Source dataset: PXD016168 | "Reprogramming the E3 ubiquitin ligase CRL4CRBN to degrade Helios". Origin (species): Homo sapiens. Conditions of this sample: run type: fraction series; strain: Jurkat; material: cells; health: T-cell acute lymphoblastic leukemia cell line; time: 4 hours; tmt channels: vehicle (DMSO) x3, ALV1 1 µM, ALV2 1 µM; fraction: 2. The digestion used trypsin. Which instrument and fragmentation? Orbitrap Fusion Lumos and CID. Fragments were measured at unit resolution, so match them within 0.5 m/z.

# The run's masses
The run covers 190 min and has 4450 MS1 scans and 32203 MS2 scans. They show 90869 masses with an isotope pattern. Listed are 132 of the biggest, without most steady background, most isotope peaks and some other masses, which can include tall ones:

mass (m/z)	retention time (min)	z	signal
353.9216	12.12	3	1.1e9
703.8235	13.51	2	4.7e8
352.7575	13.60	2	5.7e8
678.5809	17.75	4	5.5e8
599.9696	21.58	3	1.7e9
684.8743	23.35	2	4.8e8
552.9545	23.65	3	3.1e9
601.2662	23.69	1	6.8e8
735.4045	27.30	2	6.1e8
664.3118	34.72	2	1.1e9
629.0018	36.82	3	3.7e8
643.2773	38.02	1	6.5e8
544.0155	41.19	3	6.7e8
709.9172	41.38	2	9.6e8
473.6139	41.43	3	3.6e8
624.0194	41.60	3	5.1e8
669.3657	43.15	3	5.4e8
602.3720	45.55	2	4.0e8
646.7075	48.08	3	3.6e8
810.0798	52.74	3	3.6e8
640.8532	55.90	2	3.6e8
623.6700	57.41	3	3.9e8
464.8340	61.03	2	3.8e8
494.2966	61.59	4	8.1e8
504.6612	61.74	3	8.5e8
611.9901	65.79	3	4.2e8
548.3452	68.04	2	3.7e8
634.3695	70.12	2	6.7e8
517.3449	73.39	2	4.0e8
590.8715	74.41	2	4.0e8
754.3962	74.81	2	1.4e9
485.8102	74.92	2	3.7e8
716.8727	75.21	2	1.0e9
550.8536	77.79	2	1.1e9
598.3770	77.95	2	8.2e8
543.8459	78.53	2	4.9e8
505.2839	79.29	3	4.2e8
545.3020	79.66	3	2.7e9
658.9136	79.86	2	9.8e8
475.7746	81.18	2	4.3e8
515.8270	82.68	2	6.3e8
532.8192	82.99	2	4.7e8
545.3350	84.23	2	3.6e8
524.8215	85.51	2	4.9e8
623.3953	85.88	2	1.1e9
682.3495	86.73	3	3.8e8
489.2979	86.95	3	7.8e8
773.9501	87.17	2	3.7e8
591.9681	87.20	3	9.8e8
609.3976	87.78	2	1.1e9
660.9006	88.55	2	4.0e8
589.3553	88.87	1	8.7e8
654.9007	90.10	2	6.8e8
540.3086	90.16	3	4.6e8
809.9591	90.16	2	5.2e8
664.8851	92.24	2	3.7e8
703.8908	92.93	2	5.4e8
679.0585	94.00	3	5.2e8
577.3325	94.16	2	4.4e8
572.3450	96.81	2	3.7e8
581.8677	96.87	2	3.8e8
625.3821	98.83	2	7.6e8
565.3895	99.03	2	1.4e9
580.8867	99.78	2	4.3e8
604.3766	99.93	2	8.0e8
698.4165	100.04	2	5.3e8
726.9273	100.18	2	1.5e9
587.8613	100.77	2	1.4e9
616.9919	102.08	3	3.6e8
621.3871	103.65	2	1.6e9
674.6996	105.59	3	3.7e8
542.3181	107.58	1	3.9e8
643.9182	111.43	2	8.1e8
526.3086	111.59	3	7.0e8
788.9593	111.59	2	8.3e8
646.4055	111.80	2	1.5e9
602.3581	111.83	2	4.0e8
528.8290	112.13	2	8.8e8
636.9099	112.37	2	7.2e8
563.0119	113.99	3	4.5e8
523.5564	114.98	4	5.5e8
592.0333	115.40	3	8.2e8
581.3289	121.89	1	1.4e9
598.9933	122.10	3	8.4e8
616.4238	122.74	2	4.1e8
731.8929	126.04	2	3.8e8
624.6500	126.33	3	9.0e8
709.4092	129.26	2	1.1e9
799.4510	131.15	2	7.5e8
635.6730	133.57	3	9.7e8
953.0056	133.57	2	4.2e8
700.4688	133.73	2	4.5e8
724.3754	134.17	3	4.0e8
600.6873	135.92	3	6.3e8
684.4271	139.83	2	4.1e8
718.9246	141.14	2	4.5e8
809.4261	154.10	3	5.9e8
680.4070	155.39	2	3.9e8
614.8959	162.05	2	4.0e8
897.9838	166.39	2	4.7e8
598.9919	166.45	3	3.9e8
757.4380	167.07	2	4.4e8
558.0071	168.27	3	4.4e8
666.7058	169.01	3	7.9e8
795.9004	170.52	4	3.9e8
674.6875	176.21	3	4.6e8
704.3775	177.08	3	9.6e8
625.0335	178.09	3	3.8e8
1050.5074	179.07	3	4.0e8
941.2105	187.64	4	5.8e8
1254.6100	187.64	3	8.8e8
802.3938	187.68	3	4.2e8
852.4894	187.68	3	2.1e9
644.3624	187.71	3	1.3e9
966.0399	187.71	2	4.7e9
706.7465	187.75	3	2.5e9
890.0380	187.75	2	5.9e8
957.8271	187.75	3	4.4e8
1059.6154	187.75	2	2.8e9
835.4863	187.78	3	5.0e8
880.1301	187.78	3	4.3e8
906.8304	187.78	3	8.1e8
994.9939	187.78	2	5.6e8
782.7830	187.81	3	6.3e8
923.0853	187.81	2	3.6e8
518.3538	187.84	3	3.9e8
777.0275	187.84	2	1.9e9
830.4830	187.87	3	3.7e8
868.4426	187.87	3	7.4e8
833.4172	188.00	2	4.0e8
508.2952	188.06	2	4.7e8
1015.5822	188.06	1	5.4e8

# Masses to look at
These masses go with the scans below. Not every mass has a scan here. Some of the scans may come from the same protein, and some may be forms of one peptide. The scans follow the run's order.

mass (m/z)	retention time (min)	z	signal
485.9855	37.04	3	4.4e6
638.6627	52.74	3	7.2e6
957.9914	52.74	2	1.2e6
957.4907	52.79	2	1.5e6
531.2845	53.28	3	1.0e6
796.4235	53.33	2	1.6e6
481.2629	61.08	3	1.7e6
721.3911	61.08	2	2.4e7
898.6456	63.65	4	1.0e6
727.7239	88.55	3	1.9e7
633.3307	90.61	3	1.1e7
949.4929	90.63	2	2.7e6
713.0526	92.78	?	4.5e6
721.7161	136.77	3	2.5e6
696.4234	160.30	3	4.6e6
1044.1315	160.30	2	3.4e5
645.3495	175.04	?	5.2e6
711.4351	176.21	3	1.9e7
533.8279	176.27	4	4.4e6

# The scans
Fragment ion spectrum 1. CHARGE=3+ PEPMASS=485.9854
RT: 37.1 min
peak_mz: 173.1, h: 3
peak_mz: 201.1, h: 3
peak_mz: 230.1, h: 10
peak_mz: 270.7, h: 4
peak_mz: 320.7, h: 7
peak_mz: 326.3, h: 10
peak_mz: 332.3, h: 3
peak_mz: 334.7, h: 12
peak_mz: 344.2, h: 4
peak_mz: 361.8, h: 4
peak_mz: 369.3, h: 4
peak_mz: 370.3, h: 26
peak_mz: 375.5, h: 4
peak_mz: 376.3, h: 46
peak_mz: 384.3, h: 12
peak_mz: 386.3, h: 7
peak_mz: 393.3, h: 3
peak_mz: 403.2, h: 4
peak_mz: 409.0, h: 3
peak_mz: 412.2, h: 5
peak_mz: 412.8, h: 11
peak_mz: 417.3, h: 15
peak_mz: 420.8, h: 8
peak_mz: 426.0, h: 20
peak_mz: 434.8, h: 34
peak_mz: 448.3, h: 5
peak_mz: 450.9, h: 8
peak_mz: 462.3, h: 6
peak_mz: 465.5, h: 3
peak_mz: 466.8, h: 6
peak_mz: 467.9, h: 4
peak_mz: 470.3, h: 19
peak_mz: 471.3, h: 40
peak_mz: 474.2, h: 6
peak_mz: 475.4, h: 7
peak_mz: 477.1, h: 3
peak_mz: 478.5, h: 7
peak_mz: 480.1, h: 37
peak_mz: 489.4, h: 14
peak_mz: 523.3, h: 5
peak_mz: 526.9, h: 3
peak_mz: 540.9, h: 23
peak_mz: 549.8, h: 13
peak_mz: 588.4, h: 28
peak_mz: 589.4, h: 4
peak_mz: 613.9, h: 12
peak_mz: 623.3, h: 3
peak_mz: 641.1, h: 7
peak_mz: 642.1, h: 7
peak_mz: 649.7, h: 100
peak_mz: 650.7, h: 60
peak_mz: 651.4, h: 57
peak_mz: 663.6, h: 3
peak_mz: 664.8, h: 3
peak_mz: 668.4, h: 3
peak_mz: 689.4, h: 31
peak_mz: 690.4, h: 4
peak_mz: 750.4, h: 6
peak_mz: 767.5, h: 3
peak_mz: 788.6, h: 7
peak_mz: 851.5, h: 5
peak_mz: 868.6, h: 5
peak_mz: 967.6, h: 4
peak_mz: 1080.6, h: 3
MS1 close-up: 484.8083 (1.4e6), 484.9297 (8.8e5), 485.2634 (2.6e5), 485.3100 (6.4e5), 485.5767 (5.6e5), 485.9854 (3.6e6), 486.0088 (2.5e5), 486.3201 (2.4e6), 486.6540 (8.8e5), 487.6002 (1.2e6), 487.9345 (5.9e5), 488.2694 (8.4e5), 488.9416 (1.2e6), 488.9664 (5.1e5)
Likeliest peptide: (+229.16)-RPGQVTVLK(+229.16)
ID confidence: near certain
Source protein: TRAF3-interacting JNK-activating modulator (TRAF3IP3, Q9Y228)
Peak annotations: 376.3 -> y1 +K(+229.16); 489.4 -> y2 +L; 588.4 -> y3 +V; 689.4 -> y4 +T; 788.6 -> y5 +V; 386.3 -> b1 +(+229.16)-R; 668.4 -> b4 +PGQ; 334.7 -> b4(2+); 767.5 -> b5 +V; 384.3 -> b5(2+); 868.6 -> b6 +T; 434.8 -> b6(2+); 967.6 -> b7 +V; 1080.6 -> b8 +L; 540.9 -> b8(2+); 471.3 -> y2-18; 523.3 -> b3-17; 426.0 -> b6-18(2+); 480.1 -> parent-18(3+); 589.4 -> y3 M+1; 690.4 -> y4 M+1

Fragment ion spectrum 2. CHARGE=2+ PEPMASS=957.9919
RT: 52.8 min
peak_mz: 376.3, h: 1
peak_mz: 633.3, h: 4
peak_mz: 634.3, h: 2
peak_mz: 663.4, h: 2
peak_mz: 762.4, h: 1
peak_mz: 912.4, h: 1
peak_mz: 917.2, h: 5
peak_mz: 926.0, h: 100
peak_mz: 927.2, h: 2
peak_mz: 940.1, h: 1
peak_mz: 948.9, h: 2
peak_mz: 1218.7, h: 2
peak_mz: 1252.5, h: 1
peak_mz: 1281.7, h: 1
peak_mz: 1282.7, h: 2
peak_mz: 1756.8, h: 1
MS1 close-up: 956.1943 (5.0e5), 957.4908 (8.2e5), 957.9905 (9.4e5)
Likeliest peptide: (+229.16)-C(+57.02)QDETQM(+15.99)ISSLK(+229.16) as its M+1 isotope
ID confidence: very likely
Source protein: Epidermal growth factor receptor substrate 15-like 1 (EPS15L1, Q9UBC2)
Peak annotations: 376.3 -> y1 +K(+229.16); 663.4 -> y4 +SSL; 1281.7 -> y9; 633.3 -> b3 +(+229.16)-C(+57.02)QD; 762.4 -> b4 +E; 634.3 -> b3 M+1

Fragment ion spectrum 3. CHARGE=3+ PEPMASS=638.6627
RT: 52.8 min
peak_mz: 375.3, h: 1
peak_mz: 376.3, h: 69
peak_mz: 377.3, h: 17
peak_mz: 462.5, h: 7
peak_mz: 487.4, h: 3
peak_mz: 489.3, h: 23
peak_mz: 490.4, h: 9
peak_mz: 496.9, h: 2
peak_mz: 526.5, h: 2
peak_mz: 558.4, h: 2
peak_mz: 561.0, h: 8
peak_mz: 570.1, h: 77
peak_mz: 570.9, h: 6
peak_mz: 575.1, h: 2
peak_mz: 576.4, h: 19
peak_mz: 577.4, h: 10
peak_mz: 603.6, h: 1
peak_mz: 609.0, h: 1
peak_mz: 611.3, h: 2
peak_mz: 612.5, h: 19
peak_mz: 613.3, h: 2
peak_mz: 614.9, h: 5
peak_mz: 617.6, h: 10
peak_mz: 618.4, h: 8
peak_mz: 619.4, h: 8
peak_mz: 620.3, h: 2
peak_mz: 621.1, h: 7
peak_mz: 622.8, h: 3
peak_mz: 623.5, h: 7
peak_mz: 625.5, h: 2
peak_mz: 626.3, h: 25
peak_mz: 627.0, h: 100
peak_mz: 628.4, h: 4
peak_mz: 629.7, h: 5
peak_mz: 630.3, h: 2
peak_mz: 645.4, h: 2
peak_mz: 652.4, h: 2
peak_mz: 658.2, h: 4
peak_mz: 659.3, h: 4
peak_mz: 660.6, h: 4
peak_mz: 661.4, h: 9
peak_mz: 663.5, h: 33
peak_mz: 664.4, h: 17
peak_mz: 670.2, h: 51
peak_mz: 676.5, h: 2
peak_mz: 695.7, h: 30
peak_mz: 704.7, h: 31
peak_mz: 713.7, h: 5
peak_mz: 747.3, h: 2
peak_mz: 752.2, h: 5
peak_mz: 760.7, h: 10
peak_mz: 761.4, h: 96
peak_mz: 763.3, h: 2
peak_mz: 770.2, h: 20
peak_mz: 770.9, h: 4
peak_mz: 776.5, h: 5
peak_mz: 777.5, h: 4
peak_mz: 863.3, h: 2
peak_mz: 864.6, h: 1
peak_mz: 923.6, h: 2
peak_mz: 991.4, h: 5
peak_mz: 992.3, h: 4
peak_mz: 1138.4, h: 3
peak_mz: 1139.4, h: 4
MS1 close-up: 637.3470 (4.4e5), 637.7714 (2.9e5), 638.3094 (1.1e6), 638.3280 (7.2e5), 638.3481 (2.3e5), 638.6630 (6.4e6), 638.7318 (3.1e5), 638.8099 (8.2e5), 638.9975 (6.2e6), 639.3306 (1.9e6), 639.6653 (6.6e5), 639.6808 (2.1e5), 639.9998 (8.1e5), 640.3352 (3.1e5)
Likeliest peptide: (+229.16)-C(+57.02)QDETQM(+15.99)ISSLK(+229.16)
ID confidence: near certain
Source protein: Epidermal growth factor receptor substrate 15-like 1 (EPS15L1, Q9UBC2)
Peak annotations: 376.3 -> y1 +K(+229.16); 489.3 -> y2 +L; 576.4 -> y3 +S; 663.5 -> y4 +S; 776.5 -> y5 +I; 923.6 -> y6 +M(+15.99); 462.5 -> y6(2+); 526.5 -> y7(2+) +Q; 863.3 -> b5; 991.4 -> b6 +Q; 1138.4 -> b7 +M(+15.99); 570.1 -> b7(2+); 626.3 -> b8(2+) +I; 670.2 -> b9(2+) +S; 770.2 -> b11(2+) +SL; 645.4 -> y4-18; 561.0 -> b7-18(2+); 704.7 -> b10-18(2+); 760.7 -> b11-18(2+); 377.3 -> y1 M+1; 490.4 -> y2 M+1; 664.4 -> y4 M+1; 992.3 -> b6 M+1

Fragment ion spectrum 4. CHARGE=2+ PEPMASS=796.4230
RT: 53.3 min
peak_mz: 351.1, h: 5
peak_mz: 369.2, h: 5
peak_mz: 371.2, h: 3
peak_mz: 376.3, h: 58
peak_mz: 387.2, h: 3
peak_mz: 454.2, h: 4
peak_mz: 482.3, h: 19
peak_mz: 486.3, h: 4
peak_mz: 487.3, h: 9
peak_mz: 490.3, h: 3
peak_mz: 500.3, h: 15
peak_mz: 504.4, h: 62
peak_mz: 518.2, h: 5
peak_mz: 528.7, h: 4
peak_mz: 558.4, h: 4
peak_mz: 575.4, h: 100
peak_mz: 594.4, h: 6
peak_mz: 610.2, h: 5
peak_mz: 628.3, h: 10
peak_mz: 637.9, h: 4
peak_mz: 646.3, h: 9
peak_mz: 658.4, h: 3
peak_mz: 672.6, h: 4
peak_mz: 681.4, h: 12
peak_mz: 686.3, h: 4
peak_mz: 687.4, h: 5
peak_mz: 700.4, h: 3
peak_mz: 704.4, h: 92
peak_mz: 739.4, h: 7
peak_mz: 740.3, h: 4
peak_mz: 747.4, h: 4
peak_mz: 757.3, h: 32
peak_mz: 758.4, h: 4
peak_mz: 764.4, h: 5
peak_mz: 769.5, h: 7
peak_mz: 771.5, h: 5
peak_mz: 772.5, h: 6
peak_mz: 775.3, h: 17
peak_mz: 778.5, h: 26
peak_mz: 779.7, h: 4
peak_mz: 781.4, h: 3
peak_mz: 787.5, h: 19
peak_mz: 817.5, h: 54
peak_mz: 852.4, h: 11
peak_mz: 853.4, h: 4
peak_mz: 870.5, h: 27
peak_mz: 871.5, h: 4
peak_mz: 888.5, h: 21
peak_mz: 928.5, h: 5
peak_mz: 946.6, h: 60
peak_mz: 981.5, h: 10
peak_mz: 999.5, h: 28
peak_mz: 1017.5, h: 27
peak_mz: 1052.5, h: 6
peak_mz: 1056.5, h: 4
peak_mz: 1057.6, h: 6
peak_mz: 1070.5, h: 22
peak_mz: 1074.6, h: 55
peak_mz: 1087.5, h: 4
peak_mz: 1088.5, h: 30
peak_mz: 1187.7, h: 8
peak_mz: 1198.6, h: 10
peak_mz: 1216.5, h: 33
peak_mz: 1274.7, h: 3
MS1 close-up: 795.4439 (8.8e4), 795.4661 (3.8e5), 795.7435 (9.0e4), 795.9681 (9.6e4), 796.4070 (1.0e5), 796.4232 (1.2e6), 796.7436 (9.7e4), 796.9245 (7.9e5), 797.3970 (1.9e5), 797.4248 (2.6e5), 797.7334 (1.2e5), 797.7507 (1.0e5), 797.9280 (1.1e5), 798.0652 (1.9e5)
Likeliest peptide: ETSSLQELEAQK(+229.16)
ID confidence: near certain
Source protein: Epidermal growth factor receptor substrate 15-like 1 (EPS15L1, Q9UBC2)
Peak annotations: 376.3 -> y1 +K(+229.16); 504.4 -> y2 +Q; 575.4 -> y3 +A; 704.4 -> y4 +E; 817.5 -> y5 +L; 946.6 -> y6 +E; 1074.6 -> y7 +Q; 1187.7 -> y8 +L; 594.4 -> y8(2+); 1274.7 -> y9 +S; 637.9 -> y9(2+); 681.4 -> y10(2+) +S; 518.2 -> b5; 646.3 -> b6 +Q; 775.3 -> b7 +E; 888.5 -> b8 +L; 1017.5 -> b9 +E; 1088.5 -> b10 +A; 1216.5 -> b11 +Q; 486.3 -> y2-18; 487.3 -> y2-17; 558.4 -> y3-17; 686.3 -> y4-18; 687.4 -> y4-17; 928.5 -> y6-18; 1056.5 -> y7-18; 1057.6 -> y7-17; 387.2 -> b4-18; 500.3 -> b5-18; 628.3 -> b6-18; 757.3 -> b7-18; 870.5 -> b8-18; 999.5 -> b9-18; 1070.5 -> b10-18; 1198.6 -> b11-18; 490.3 -> a5; 747.4 -> a7; 787.5 -> parent-18(2+)

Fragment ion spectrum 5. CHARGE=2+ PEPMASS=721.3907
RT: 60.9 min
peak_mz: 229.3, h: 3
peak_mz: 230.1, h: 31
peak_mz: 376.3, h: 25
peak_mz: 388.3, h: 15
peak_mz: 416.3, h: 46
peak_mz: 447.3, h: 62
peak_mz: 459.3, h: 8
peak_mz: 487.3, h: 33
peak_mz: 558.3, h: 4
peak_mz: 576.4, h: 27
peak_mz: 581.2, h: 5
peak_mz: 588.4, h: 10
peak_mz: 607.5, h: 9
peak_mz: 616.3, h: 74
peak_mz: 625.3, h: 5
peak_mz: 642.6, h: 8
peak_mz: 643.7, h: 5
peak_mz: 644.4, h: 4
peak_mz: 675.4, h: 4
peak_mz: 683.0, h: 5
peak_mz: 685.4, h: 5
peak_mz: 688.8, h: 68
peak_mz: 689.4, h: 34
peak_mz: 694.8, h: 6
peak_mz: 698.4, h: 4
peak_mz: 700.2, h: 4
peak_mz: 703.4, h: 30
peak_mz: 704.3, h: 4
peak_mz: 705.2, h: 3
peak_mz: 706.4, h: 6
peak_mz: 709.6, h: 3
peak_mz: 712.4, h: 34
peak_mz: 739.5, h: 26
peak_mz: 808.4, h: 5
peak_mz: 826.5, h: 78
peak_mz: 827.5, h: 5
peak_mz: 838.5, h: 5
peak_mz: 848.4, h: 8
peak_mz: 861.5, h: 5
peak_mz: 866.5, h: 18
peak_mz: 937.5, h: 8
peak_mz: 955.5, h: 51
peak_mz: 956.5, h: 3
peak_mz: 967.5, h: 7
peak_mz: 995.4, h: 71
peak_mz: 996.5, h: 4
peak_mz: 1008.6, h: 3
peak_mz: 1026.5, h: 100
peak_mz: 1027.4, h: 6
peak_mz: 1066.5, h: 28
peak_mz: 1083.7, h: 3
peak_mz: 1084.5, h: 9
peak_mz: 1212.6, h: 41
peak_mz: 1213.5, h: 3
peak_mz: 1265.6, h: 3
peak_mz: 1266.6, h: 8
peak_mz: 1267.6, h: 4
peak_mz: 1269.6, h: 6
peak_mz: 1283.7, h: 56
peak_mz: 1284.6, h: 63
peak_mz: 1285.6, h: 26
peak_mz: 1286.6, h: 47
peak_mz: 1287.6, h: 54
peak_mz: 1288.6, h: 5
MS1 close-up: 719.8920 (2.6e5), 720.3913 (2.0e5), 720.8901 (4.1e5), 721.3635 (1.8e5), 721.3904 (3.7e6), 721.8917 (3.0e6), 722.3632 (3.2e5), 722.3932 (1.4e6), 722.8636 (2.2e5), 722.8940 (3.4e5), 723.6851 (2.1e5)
Likeliest peptide: (+229.16)-WAESYEAK(+229.16)
ID confidence: near certain
Source protein: TRAF3-interacting JNK-activating modulator (TRAF3IP3, Q9Y228)
Peak annotations: 376.3 -> y1 +K(+229.16); 447.3 -> y2 +A; 576.4 -> y3 +E; 739.5 -> y4 +Y; 826.5 -> y5 +S; 955.5 -> y6 +E; 1026.5 -> y7 +A; 416.3 -> b1 +(+229.16)-W; 487.3 -> b2 +A; 616.3 -> b3 +E; 703.4 -> b4 +S; 866.5 -> b5 +Y; 995.4 -> b6 +E; 1066.5 -> b7 +A; 558.3 -> y3-18; 808.4 -> y5-18; 937.5 -> y6-18; 1008.6 -> y7-18; 685.4 -> b4-18; 848.4 -> b5-18; 388.3 -> a1; 459.3 -> a2; 588.4 -> a3; 675.4 -> a4; 838.5 -> a5; 967.5 -> a6; 712.4 -> parent-18(2+); 704.3 -> b4 M+1; 827.5 -> y5 M+1; 956.5 -> y6 M+1; 996.5 -> b6 M+1; 1027.4 -> y7 M+1

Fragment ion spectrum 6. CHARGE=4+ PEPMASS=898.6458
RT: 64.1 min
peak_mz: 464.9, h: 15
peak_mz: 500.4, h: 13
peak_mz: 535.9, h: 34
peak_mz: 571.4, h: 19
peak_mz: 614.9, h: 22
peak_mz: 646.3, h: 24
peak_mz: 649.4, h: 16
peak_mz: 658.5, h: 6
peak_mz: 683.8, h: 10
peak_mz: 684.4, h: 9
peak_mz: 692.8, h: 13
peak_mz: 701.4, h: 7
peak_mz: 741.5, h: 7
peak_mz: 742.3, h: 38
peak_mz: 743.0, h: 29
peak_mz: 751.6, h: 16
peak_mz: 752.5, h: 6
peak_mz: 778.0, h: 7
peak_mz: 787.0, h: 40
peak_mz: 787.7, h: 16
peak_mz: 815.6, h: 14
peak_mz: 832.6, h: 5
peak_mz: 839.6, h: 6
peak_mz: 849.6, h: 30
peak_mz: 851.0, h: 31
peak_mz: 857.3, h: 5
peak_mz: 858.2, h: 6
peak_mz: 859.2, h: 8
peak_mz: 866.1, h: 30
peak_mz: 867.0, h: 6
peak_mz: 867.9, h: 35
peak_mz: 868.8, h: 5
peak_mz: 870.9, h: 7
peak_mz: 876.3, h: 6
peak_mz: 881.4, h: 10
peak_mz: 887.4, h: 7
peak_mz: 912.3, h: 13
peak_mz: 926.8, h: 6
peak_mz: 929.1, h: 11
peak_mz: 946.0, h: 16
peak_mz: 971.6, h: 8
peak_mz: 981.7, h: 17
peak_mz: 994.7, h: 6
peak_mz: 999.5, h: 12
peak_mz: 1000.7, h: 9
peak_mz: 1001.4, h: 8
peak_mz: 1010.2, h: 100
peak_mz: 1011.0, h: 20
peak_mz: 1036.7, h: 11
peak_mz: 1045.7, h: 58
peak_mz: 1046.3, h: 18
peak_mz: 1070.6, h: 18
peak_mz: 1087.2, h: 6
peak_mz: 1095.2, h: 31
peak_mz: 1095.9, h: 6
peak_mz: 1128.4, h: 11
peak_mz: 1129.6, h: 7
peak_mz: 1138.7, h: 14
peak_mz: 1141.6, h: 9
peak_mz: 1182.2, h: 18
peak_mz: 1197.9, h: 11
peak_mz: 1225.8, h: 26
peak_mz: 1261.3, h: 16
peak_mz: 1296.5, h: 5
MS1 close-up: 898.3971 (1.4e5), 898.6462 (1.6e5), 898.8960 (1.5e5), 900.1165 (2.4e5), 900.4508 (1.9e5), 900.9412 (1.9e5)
Likeliest peptide: (+229.16)-TDEAPQGAAASSSVAGAVGMTTSGESESDDSEM(+15.99)GR as its M+1 isotope
ID confidence: near certain
Source protein: a variant or close relative of E3 ubiquitin-protein ligase TRIP12 (TRIP12, Q14669)
Peak annotations: 912.3 -> y8; 1128.4 -> y10 +SE; 701.4 -> y13(2+) +SGE; 867.9 -> y16(2+) +MTT; 946.0 -> y18(2+) +VG; 981.7 -> y19(2+) +A; 1010.2 -> y20(2+) +G; 1045.7 -> y21(2+) +A; 1095.2 -> y22(2+) +V; 1138.7 -> y23(2+) +S; 1182.2 -> y24(2+) +S; 1225.8 -> y25(2+) +S; 1261.3 -> y26(2+) +A; 646.3 -> b4; 999.5 -> b8; 1070.6 -> b9 +A; 535.9 -> b9(2+); 1141.6 -> b10 +A; 787.0 -> b15(2+); 851.0 -> b17(2+) +GA; 929.1 -> b19(2+) +VG; 994.7 -> b20(2+) +M; 887.4 -> y17-18(2+); 1000.7 -> b8 M+1

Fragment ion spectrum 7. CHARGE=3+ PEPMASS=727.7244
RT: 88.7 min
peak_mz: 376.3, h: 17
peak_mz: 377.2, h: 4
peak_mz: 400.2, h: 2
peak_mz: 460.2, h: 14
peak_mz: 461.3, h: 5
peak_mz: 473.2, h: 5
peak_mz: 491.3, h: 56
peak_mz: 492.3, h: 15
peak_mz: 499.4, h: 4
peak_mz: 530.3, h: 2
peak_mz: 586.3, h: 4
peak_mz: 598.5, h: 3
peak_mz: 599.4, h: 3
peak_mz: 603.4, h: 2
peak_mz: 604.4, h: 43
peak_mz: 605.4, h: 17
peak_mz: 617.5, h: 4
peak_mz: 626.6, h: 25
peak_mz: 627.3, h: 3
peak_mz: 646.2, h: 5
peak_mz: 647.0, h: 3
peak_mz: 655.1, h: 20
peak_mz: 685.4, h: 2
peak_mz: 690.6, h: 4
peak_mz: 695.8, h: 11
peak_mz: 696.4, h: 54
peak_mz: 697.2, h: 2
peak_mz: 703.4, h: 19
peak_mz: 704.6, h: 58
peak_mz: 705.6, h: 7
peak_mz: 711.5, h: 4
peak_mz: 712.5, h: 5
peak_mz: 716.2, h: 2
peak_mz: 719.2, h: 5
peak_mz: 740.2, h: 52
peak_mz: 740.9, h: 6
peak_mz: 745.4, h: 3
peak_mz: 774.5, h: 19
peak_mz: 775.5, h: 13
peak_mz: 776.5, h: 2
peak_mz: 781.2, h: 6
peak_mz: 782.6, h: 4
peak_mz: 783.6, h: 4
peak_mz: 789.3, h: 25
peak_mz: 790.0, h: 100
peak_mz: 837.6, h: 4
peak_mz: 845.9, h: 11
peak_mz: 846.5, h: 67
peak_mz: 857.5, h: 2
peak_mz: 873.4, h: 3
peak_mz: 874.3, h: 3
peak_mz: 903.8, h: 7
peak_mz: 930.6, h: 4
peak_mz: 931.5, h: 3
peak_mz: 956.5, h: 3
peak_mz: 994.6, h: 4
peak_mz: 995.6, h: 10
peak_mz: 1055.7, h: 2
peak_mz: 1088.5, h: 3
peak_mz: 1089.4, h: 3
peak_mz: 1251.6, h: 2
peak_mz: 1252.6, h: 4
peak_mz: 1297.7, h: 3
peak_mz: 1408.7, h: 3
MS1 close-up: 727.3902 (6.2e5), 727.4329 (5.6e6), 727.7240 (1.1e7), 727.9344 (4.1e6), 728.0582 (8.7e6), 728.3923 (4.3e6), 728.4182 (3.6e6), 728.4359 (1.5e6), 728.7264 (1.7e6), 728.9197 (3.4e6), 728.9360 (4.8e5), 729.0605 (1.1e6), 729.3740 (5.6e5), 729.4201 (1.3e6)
Likeliest peptide: (+229.16)-NDASQQTNYGVAVLDK(+229.16)
ID confidence: near certain
Source protein: TRAF3-interacting JNK-activating modulator (TRAF3IP3, Q9Y228)
Peak annotations: 376.3 -> y1 +K(+229.16); 491.3 -> y2 +D; 604.4 -> y3 +L; 703.4 -> y4 +V; 774.5 -> y5 +A; 930.6 -> y7 +GV; 530.3 -> b3 +(+229.16)-NDA; 745.4 -> b5 +SQ; 873.4 -> b6 +Q; 1088.5 -> b8 +TN; 1251.6 -> b9 +Y; 626.6 -> b9(2+); 704.6 -> b11(2+) +GV; 740.2 -> b12(2+) +A; 789.3 -> b13(2+) +V; 845.9 -> b14(2+) +L; 473.2 -> y2-18; 586.3 -> y3-18; 685.4 -> y4-18; 956.5 -> b7-18; 655.1 -> y10(2+) or b10(2+); 695.8 -> b11-18(2+) or b11-17(2+); 377.2 -> y1 M+1; 492.3 -> y2 M+1; 605.4 -> y3 M+1

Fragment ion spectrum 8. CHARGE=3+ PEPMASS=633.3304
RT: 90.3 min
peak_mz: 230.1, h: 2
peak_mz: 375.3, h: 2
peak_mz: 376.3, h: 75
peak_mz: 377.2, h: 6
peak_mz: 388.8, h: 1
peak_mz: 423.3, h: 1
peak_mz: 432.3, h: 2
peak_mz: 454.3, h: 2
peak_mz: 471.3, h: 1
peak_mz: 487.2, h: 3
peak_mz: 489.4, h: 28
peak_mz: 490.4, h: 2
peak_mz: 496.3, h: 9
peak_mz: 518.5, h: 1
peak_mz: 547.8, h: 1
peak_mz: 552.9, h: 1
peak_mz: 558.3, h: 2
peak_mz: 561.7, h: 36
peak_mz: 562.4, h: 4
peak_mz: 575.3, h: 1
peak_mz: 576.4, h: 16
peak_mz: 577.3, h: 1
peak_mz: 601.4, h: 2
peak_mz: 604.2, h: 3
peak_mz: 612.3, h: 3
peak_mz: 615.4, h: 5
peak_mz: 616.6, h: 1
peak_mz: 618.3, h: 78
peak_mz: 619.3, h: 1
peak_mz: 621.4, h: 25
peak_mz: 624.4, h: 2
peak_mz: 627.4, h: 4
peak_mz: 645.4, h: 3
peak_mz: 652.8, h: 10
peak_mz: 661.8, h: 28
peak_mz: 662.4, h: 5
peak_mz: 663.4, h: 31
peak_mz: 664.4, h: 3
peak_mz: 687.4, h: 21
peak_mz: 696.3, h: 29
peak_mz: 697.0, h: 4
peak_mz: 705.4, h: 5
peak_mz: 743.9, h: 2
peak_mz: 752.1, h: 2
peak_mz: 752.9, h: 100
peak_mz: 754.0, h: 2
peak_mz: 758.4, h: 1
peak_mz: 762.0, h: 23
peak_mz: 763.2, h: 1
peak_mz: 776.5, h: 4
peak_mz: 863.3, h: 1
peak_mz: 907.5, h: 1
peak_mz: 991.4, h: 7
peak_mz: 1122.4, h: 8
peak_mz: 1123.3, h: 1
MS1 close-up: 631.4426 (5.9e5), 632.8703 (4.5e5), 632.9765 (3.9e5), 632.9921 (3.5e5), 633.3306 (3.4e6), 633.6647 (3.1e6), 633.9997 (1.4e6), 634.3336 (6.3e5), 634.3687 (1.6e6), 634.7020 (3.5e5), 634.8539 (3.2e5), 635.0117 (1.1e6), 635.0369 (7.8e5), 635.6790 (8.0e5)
Relative to scan 3, the neutral mass is about 16.00 Da lighter. Shared peaks include scan 3's b6, y1, y2, y3, y4 and y5. Moved by the same mass, divided by the ion's charge: scan 3's b7 to 1122.4, b7(2+) to 561.7, b8(2+) to 618.3, b9(2+) to 661.8, b11(2+) to 762.0.
Likeliest peptide: (+229.16)-C(+57.02)QDETQMISSLK(+229.16)
ID confidence: near certain
Source protein: Epidermal growth factor receptor substrate 15-like 1 (EPS15L1, Q9UBC2)
Peak annotations: 376.3 -> y1 +K(+229.16); 489.4 -> y2 +L; 576.4 -> y3 +S; 663.4 -> y4 +S; 776.5 -> y5 +I; 907.5 -> y6 +M; 991.4 -> b6; 496.3 -> b6(2+); 1122.4 -> b7 +M; 561.7 -> b7(2+); 618.3 -> b8(2+) +I; 661.8 -> b9(2+) +S; 705.4 -> b10(2+) +S; 762.0 -> b11(2+) +L; 558.3 -> y3-18; 645.4 -> y4-18; 615.4 -> b3-18; 487.2 -> b6-18(2+); 652.8 -> b9-18(2+); 696.3 -> b10-18(2+); 752.9 -> b11-18(2+); 627.4 -> parent-18(3+); 377.2 -> y1 M+1; 490.4 -> y2 M+1; 577.3 -> y3 M+1; 664.4 -> y4 M+1; 1123.3 -> b7 M+1

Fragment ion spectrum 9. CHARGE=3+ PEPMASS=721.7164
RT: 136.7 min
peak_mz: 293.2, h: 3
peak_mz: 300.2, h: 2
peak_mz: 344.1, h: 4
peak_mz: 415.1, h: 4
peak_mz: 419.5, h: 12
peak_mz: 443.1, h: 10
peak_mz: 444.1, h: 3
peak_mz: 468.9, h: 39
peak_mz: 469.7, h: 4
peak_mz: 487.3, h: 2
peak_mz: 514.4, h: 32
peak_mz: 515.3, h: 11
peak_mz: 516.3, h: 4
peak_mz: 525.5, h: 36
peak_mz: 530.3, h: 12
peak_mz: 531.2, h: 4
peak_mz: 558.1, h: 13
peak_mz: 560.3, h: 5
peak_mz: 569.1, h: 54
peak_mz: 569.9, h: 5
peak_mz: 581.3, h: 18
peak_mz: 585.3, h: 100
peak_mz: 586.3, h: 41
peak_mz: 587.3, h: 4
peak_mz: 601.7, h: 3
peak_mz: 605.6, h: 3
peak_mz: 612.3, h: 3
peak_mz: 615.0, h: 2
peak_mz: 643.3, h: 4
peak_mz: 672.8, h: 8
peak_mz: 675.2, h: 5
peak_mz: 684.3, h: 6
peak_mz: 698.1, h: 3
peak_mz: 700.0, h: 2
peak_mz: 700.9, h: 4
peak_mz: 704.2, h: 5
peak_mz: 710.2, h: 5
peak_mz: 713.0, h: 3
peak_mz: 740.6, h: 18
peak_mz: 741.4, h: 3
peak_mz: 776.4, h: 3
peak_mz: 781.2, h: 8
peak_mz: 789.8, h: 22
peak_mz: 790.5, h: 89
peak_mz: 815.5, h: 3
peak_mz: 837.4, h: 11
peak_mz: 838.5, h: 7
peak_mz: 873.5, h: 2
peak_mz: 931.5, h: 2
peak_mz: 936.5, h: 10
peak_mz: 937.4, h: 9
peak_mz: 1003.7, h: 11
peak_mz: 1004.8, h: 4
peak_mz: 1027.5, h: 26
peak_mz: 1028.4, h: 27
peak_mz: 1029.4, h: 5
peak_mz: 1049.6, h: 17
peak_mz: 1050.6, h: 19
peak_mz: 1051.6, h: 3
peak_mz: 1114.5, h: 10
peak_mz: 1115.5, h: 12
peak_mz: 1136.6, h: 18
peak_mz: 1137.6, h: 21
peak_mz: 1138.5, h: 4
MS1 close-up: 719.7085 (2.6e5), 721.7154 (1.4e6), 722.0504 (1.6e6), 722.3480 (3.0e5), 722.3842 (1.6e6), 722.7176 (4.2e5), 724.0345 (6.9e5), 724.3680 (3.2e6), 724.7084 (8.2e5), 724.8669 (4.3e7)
Likeliest peptide: (+229.16)-GIDPPQVLSPDMVPPSER
ID confidence: near certain
Source protein: Epidermal growth factor receptor substrate 15-like 1 (EPS15L1, Q9UBC2)
Peak annotations: 585.3 -> y5; 293.2 -> y5(2+); 684.3 -> y6 +V; 1027.5 -> y9 +PDM; 514.4 -> y9(2+); 1114.5 -> y10 +S; 558.1 -> y10(2+); 776.4 -> y14(2+); 612.3 -> b4; 837.4 -> b6 +PQ; 936.5 -> b7 +V; 468.9 -> b7(2+); 1049.6 -> b8 +L; 525.5 -> b8(2+); 1136.6 -> b9 +S; 569.1 -> b9(2+); 740.6 -> b12(2+) +PDM; 789.8 -> b13(2+) +V; 487.3 -> a3; 586.3 -> y5 M+1

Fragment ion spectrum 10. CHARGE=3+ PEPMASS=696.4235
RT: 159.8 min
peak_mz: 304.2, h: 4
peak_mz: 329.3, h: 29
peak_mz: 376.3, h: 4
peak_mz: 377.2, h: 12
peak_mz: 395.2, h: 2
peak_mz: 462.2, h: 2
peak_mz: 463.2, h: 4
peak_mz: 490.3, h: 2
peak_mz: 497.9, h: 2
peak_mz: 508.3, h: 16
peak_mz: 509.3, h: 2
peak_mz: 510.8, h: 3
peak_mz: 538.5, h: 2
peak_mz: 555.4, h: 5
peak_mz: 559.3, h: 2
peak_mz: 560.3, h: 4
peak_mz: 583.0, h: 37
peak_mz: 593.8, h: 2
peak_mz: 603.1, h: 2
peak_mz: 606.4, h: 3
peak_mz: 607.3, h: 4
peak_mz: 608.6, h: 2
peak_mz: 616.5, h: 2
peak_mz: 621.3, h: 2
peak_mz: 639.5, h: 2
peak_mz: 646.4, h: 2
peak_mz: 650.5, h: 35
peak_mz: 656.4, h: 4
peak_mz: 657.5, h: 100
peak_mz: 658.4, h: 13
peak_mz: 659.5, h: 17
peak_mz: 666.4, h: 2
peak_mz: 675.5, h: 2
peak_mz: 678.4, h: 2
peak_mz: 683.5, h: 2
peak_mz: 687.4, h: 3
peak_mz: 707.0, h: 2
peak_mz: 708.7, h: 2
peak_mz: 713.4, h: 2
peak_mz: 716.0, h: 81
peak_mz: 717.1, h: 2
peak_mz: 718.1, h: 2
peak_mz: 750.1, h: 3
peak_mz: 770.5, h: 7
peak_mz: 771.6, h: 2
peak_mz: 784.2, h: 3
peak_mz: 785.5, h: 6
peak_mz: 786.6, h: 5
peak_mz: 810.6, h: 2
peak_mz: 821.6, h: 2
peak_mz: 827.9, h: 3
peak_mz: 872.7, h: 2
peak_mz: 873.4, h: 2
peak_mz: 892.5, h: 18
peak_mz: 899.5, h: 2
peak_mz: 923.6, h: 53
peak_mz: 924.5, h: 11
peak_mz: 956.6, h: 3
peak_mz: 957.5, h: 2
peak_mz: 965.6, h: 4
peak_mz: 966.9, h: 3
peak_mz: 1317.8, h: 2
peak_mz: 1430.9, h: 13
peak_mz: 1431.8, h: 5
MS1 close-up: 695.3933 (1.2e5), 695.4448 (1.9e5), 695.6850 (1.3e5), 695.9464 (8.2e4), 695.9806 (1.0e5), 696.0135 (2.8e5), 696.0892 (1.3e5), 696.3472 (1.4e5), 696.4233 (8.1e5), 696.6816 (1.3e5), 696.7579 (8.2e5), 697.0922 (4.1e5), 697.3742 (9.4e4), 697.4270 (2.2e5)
Likeliest peptide: (+229.16)-EPVPSALPPSLIPPSK(+229.16)
ID confidence: near certain
Source protein: Epidermal growth factor receptor substrate 15-like 1 (EPS15L1, Q9UBC2)
Peak annotations: 376.3 -> y1 +K(+229.16); 463.2 -> y2 +S; 560.3 -> y3 +P; 657.5 -> y4 +P; 329.3 -> y4(2+); 770.5 -> y5 +I; 583.0 -> y9(2+); 555.4 -> b3 +(+229.16)-EPV; 810.6 -> b6 +PSA; 923.6 -> b7 +L; 510.8 -> b8(2+) +P; 1317.8 -> b11 +PSL; 659.5 -> b11(2+); 1430.9 -> b12 +I; 716.0 -> b12(2+); 650.5 -> b11-18(2+); 658.4 -> y4 M+1; 771.6 -> y5 M+1; 924.5 -> b7 M+1; 1431.8 -> b12 M+1

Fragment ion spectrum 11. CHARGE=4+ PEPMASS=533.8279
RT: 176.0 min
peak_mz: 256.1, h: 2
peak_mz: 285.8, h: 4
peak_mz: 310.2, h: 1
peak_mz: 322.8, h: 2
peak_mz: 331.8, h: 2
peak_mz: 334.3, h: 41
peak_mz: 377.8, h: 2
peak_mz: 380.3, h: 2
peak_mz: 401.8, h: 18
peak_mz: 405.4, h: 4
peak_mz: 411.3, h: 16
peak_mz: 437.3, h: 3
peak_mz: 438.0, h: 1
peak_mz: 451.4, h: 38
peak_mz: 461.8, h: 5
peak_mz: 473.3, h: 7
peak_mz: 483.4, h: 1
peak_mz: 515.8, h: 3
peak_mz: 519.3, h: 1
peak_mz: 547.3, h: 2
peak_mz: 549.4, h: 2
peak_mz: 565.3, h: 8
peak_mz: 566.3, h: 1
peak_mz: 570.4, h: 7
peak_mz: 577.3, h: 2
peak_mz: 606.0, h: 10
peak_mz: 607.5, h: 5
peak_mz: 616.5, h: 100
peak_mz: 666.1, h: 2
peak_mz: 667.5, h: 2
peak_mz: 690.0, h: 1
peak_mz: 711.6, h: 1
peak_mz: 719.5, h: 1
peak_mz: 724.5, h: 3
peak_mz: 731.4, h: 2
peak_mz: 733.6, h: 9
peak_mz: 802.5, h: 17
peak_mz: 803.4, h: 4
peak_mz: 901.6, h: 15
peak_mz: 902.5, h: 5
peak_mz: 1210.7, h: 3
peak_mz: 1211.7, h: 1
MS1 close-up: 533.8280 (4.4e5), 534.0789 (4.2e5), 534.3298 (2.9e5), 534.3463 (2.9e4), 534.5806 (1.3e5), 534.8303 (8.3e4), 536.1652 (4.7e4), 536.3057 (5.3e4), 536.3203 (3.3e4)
Likeliest peptide: (+229.16)-TVFPGAVPVLPASPPPK(+229.16)
ID confidence: near certain
Source protein: Epidermal growth factor receptor substrate 15-like 1 (EPS15L1, Q9UBC2)
Peak annotations: 473.3 -> y2 +PK(+229.16); 570.4 -> y3 +P; 285.8 -> y3(2+); 667.5 -> y4 +P; 334.3 -> y4(2+); 377.8 -> y5(2+) +S; 461.8 -> y7(2+) +PA; 616.5 -> y10(2+) +PVL; 577.3 -> b3 +(+229.16)-TVF; 731.4 -> b5 +PG; 802.5 -> b6 +A; 401.8 -> b6(2+); 451.4 -> b7(2+) +V; 1210.7 -> b10 +PVL; 606.0 -> b10(2+); 733.6 -> b13(2+) +PAS; 607.5 -> y10-18(2+); 724.5 -> b13-18(2+); 901.6 -> b7 or y16(2+); 803.4 -> b6 M+1; 1211.7 -> b10 M+1

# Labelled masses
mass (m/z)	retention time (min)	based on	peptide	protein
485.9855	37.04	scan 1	(+229.16)-RPGQVTVLK(+229.16)	TRAF3IP3
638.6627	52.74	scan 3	(+229.16)-C(+57.02)QDETQM(+15.99)ISSLK(+229.16)	EPS15L1
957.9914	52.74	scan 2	(+229.16)-C(+57.02)QDETQM(+15.99)ISSLK(+229.16) as its M+1 isotope	EPS15L1
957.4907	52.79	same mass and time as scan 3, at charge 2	(+229.16)-C(+57.02)QDETQM(+15.99)ISSLK(+229.16)	EPS15L1
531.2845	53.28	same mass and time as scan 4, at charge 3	ETSSLQELEAQK(+229.16)	EPS15L1
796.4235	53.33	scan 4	ETSSLQELEAQK(+229.16)	EPS15L1
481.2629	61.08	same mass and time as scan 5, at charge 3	(+229.16)-WAESYEAK(+229.16)	TRAF3IP3
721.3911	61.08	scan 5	(+229.16)-WAESYEAK(+229.16)	TRAF3IP3
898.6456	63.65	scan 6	(+229.16)-TDEAPQGAAASSSVAGAVGMTTSGESESDDSEM(+15.99)GR as its M+1 isotope	a variant or close relative of TRIP12
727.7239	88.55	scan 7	(+229.16)-NDASQQTNYGVAVLDK(+229.16)	TRAF3IP3
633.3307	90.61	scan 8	(+229.16)-C(+57.02)QDETQMISSLK(+229.16)	EPS15L1
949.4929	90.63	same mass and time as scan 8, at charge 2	(+229.16)-C(+57.02)QDETQMISSLK(+229.16)	EPS15L1
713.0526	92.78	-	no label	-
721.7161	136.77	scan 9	(+229.16)-GIDPPQVLSPDMVPPSER	EPS15L1
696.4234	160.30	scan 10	(+229.16)-EPVPSALPPSLIPPSK(+229.16)	EPS15L1
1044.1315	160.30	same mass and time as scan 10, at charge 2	(+229.16)-EPVPSALPPSLIPPSK(+229.16)	EPS15L1
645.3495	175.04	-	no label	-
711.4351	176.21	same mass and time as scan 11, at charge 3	(+229.16)-TVFPGAVPVLPASPPPK(+229.16)	EPS15L1
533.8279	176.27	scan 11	(+229.16)-TVFPGAVPVLPASPPPK(+229.16)	EPS15L1

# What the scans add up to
- Scans 1, 5 and 7: 3 peptides of TRAF3-interacting JNK-activating modulator (TRAF3IP3, Q9Y228). These scans cover residues 15-22, 92-100 and 177-192 of its 551 residues.
- Scans 2, 3, 4, 8, 9, 10 and 11: 5 peptides of Epidermal growth factor receptor substrate 15-like 1 (EPS15L1, Q9UBC2). These scans cover residues 198-213, 217-233, 347-364, 431-442 and 470-481 of its 864 residues.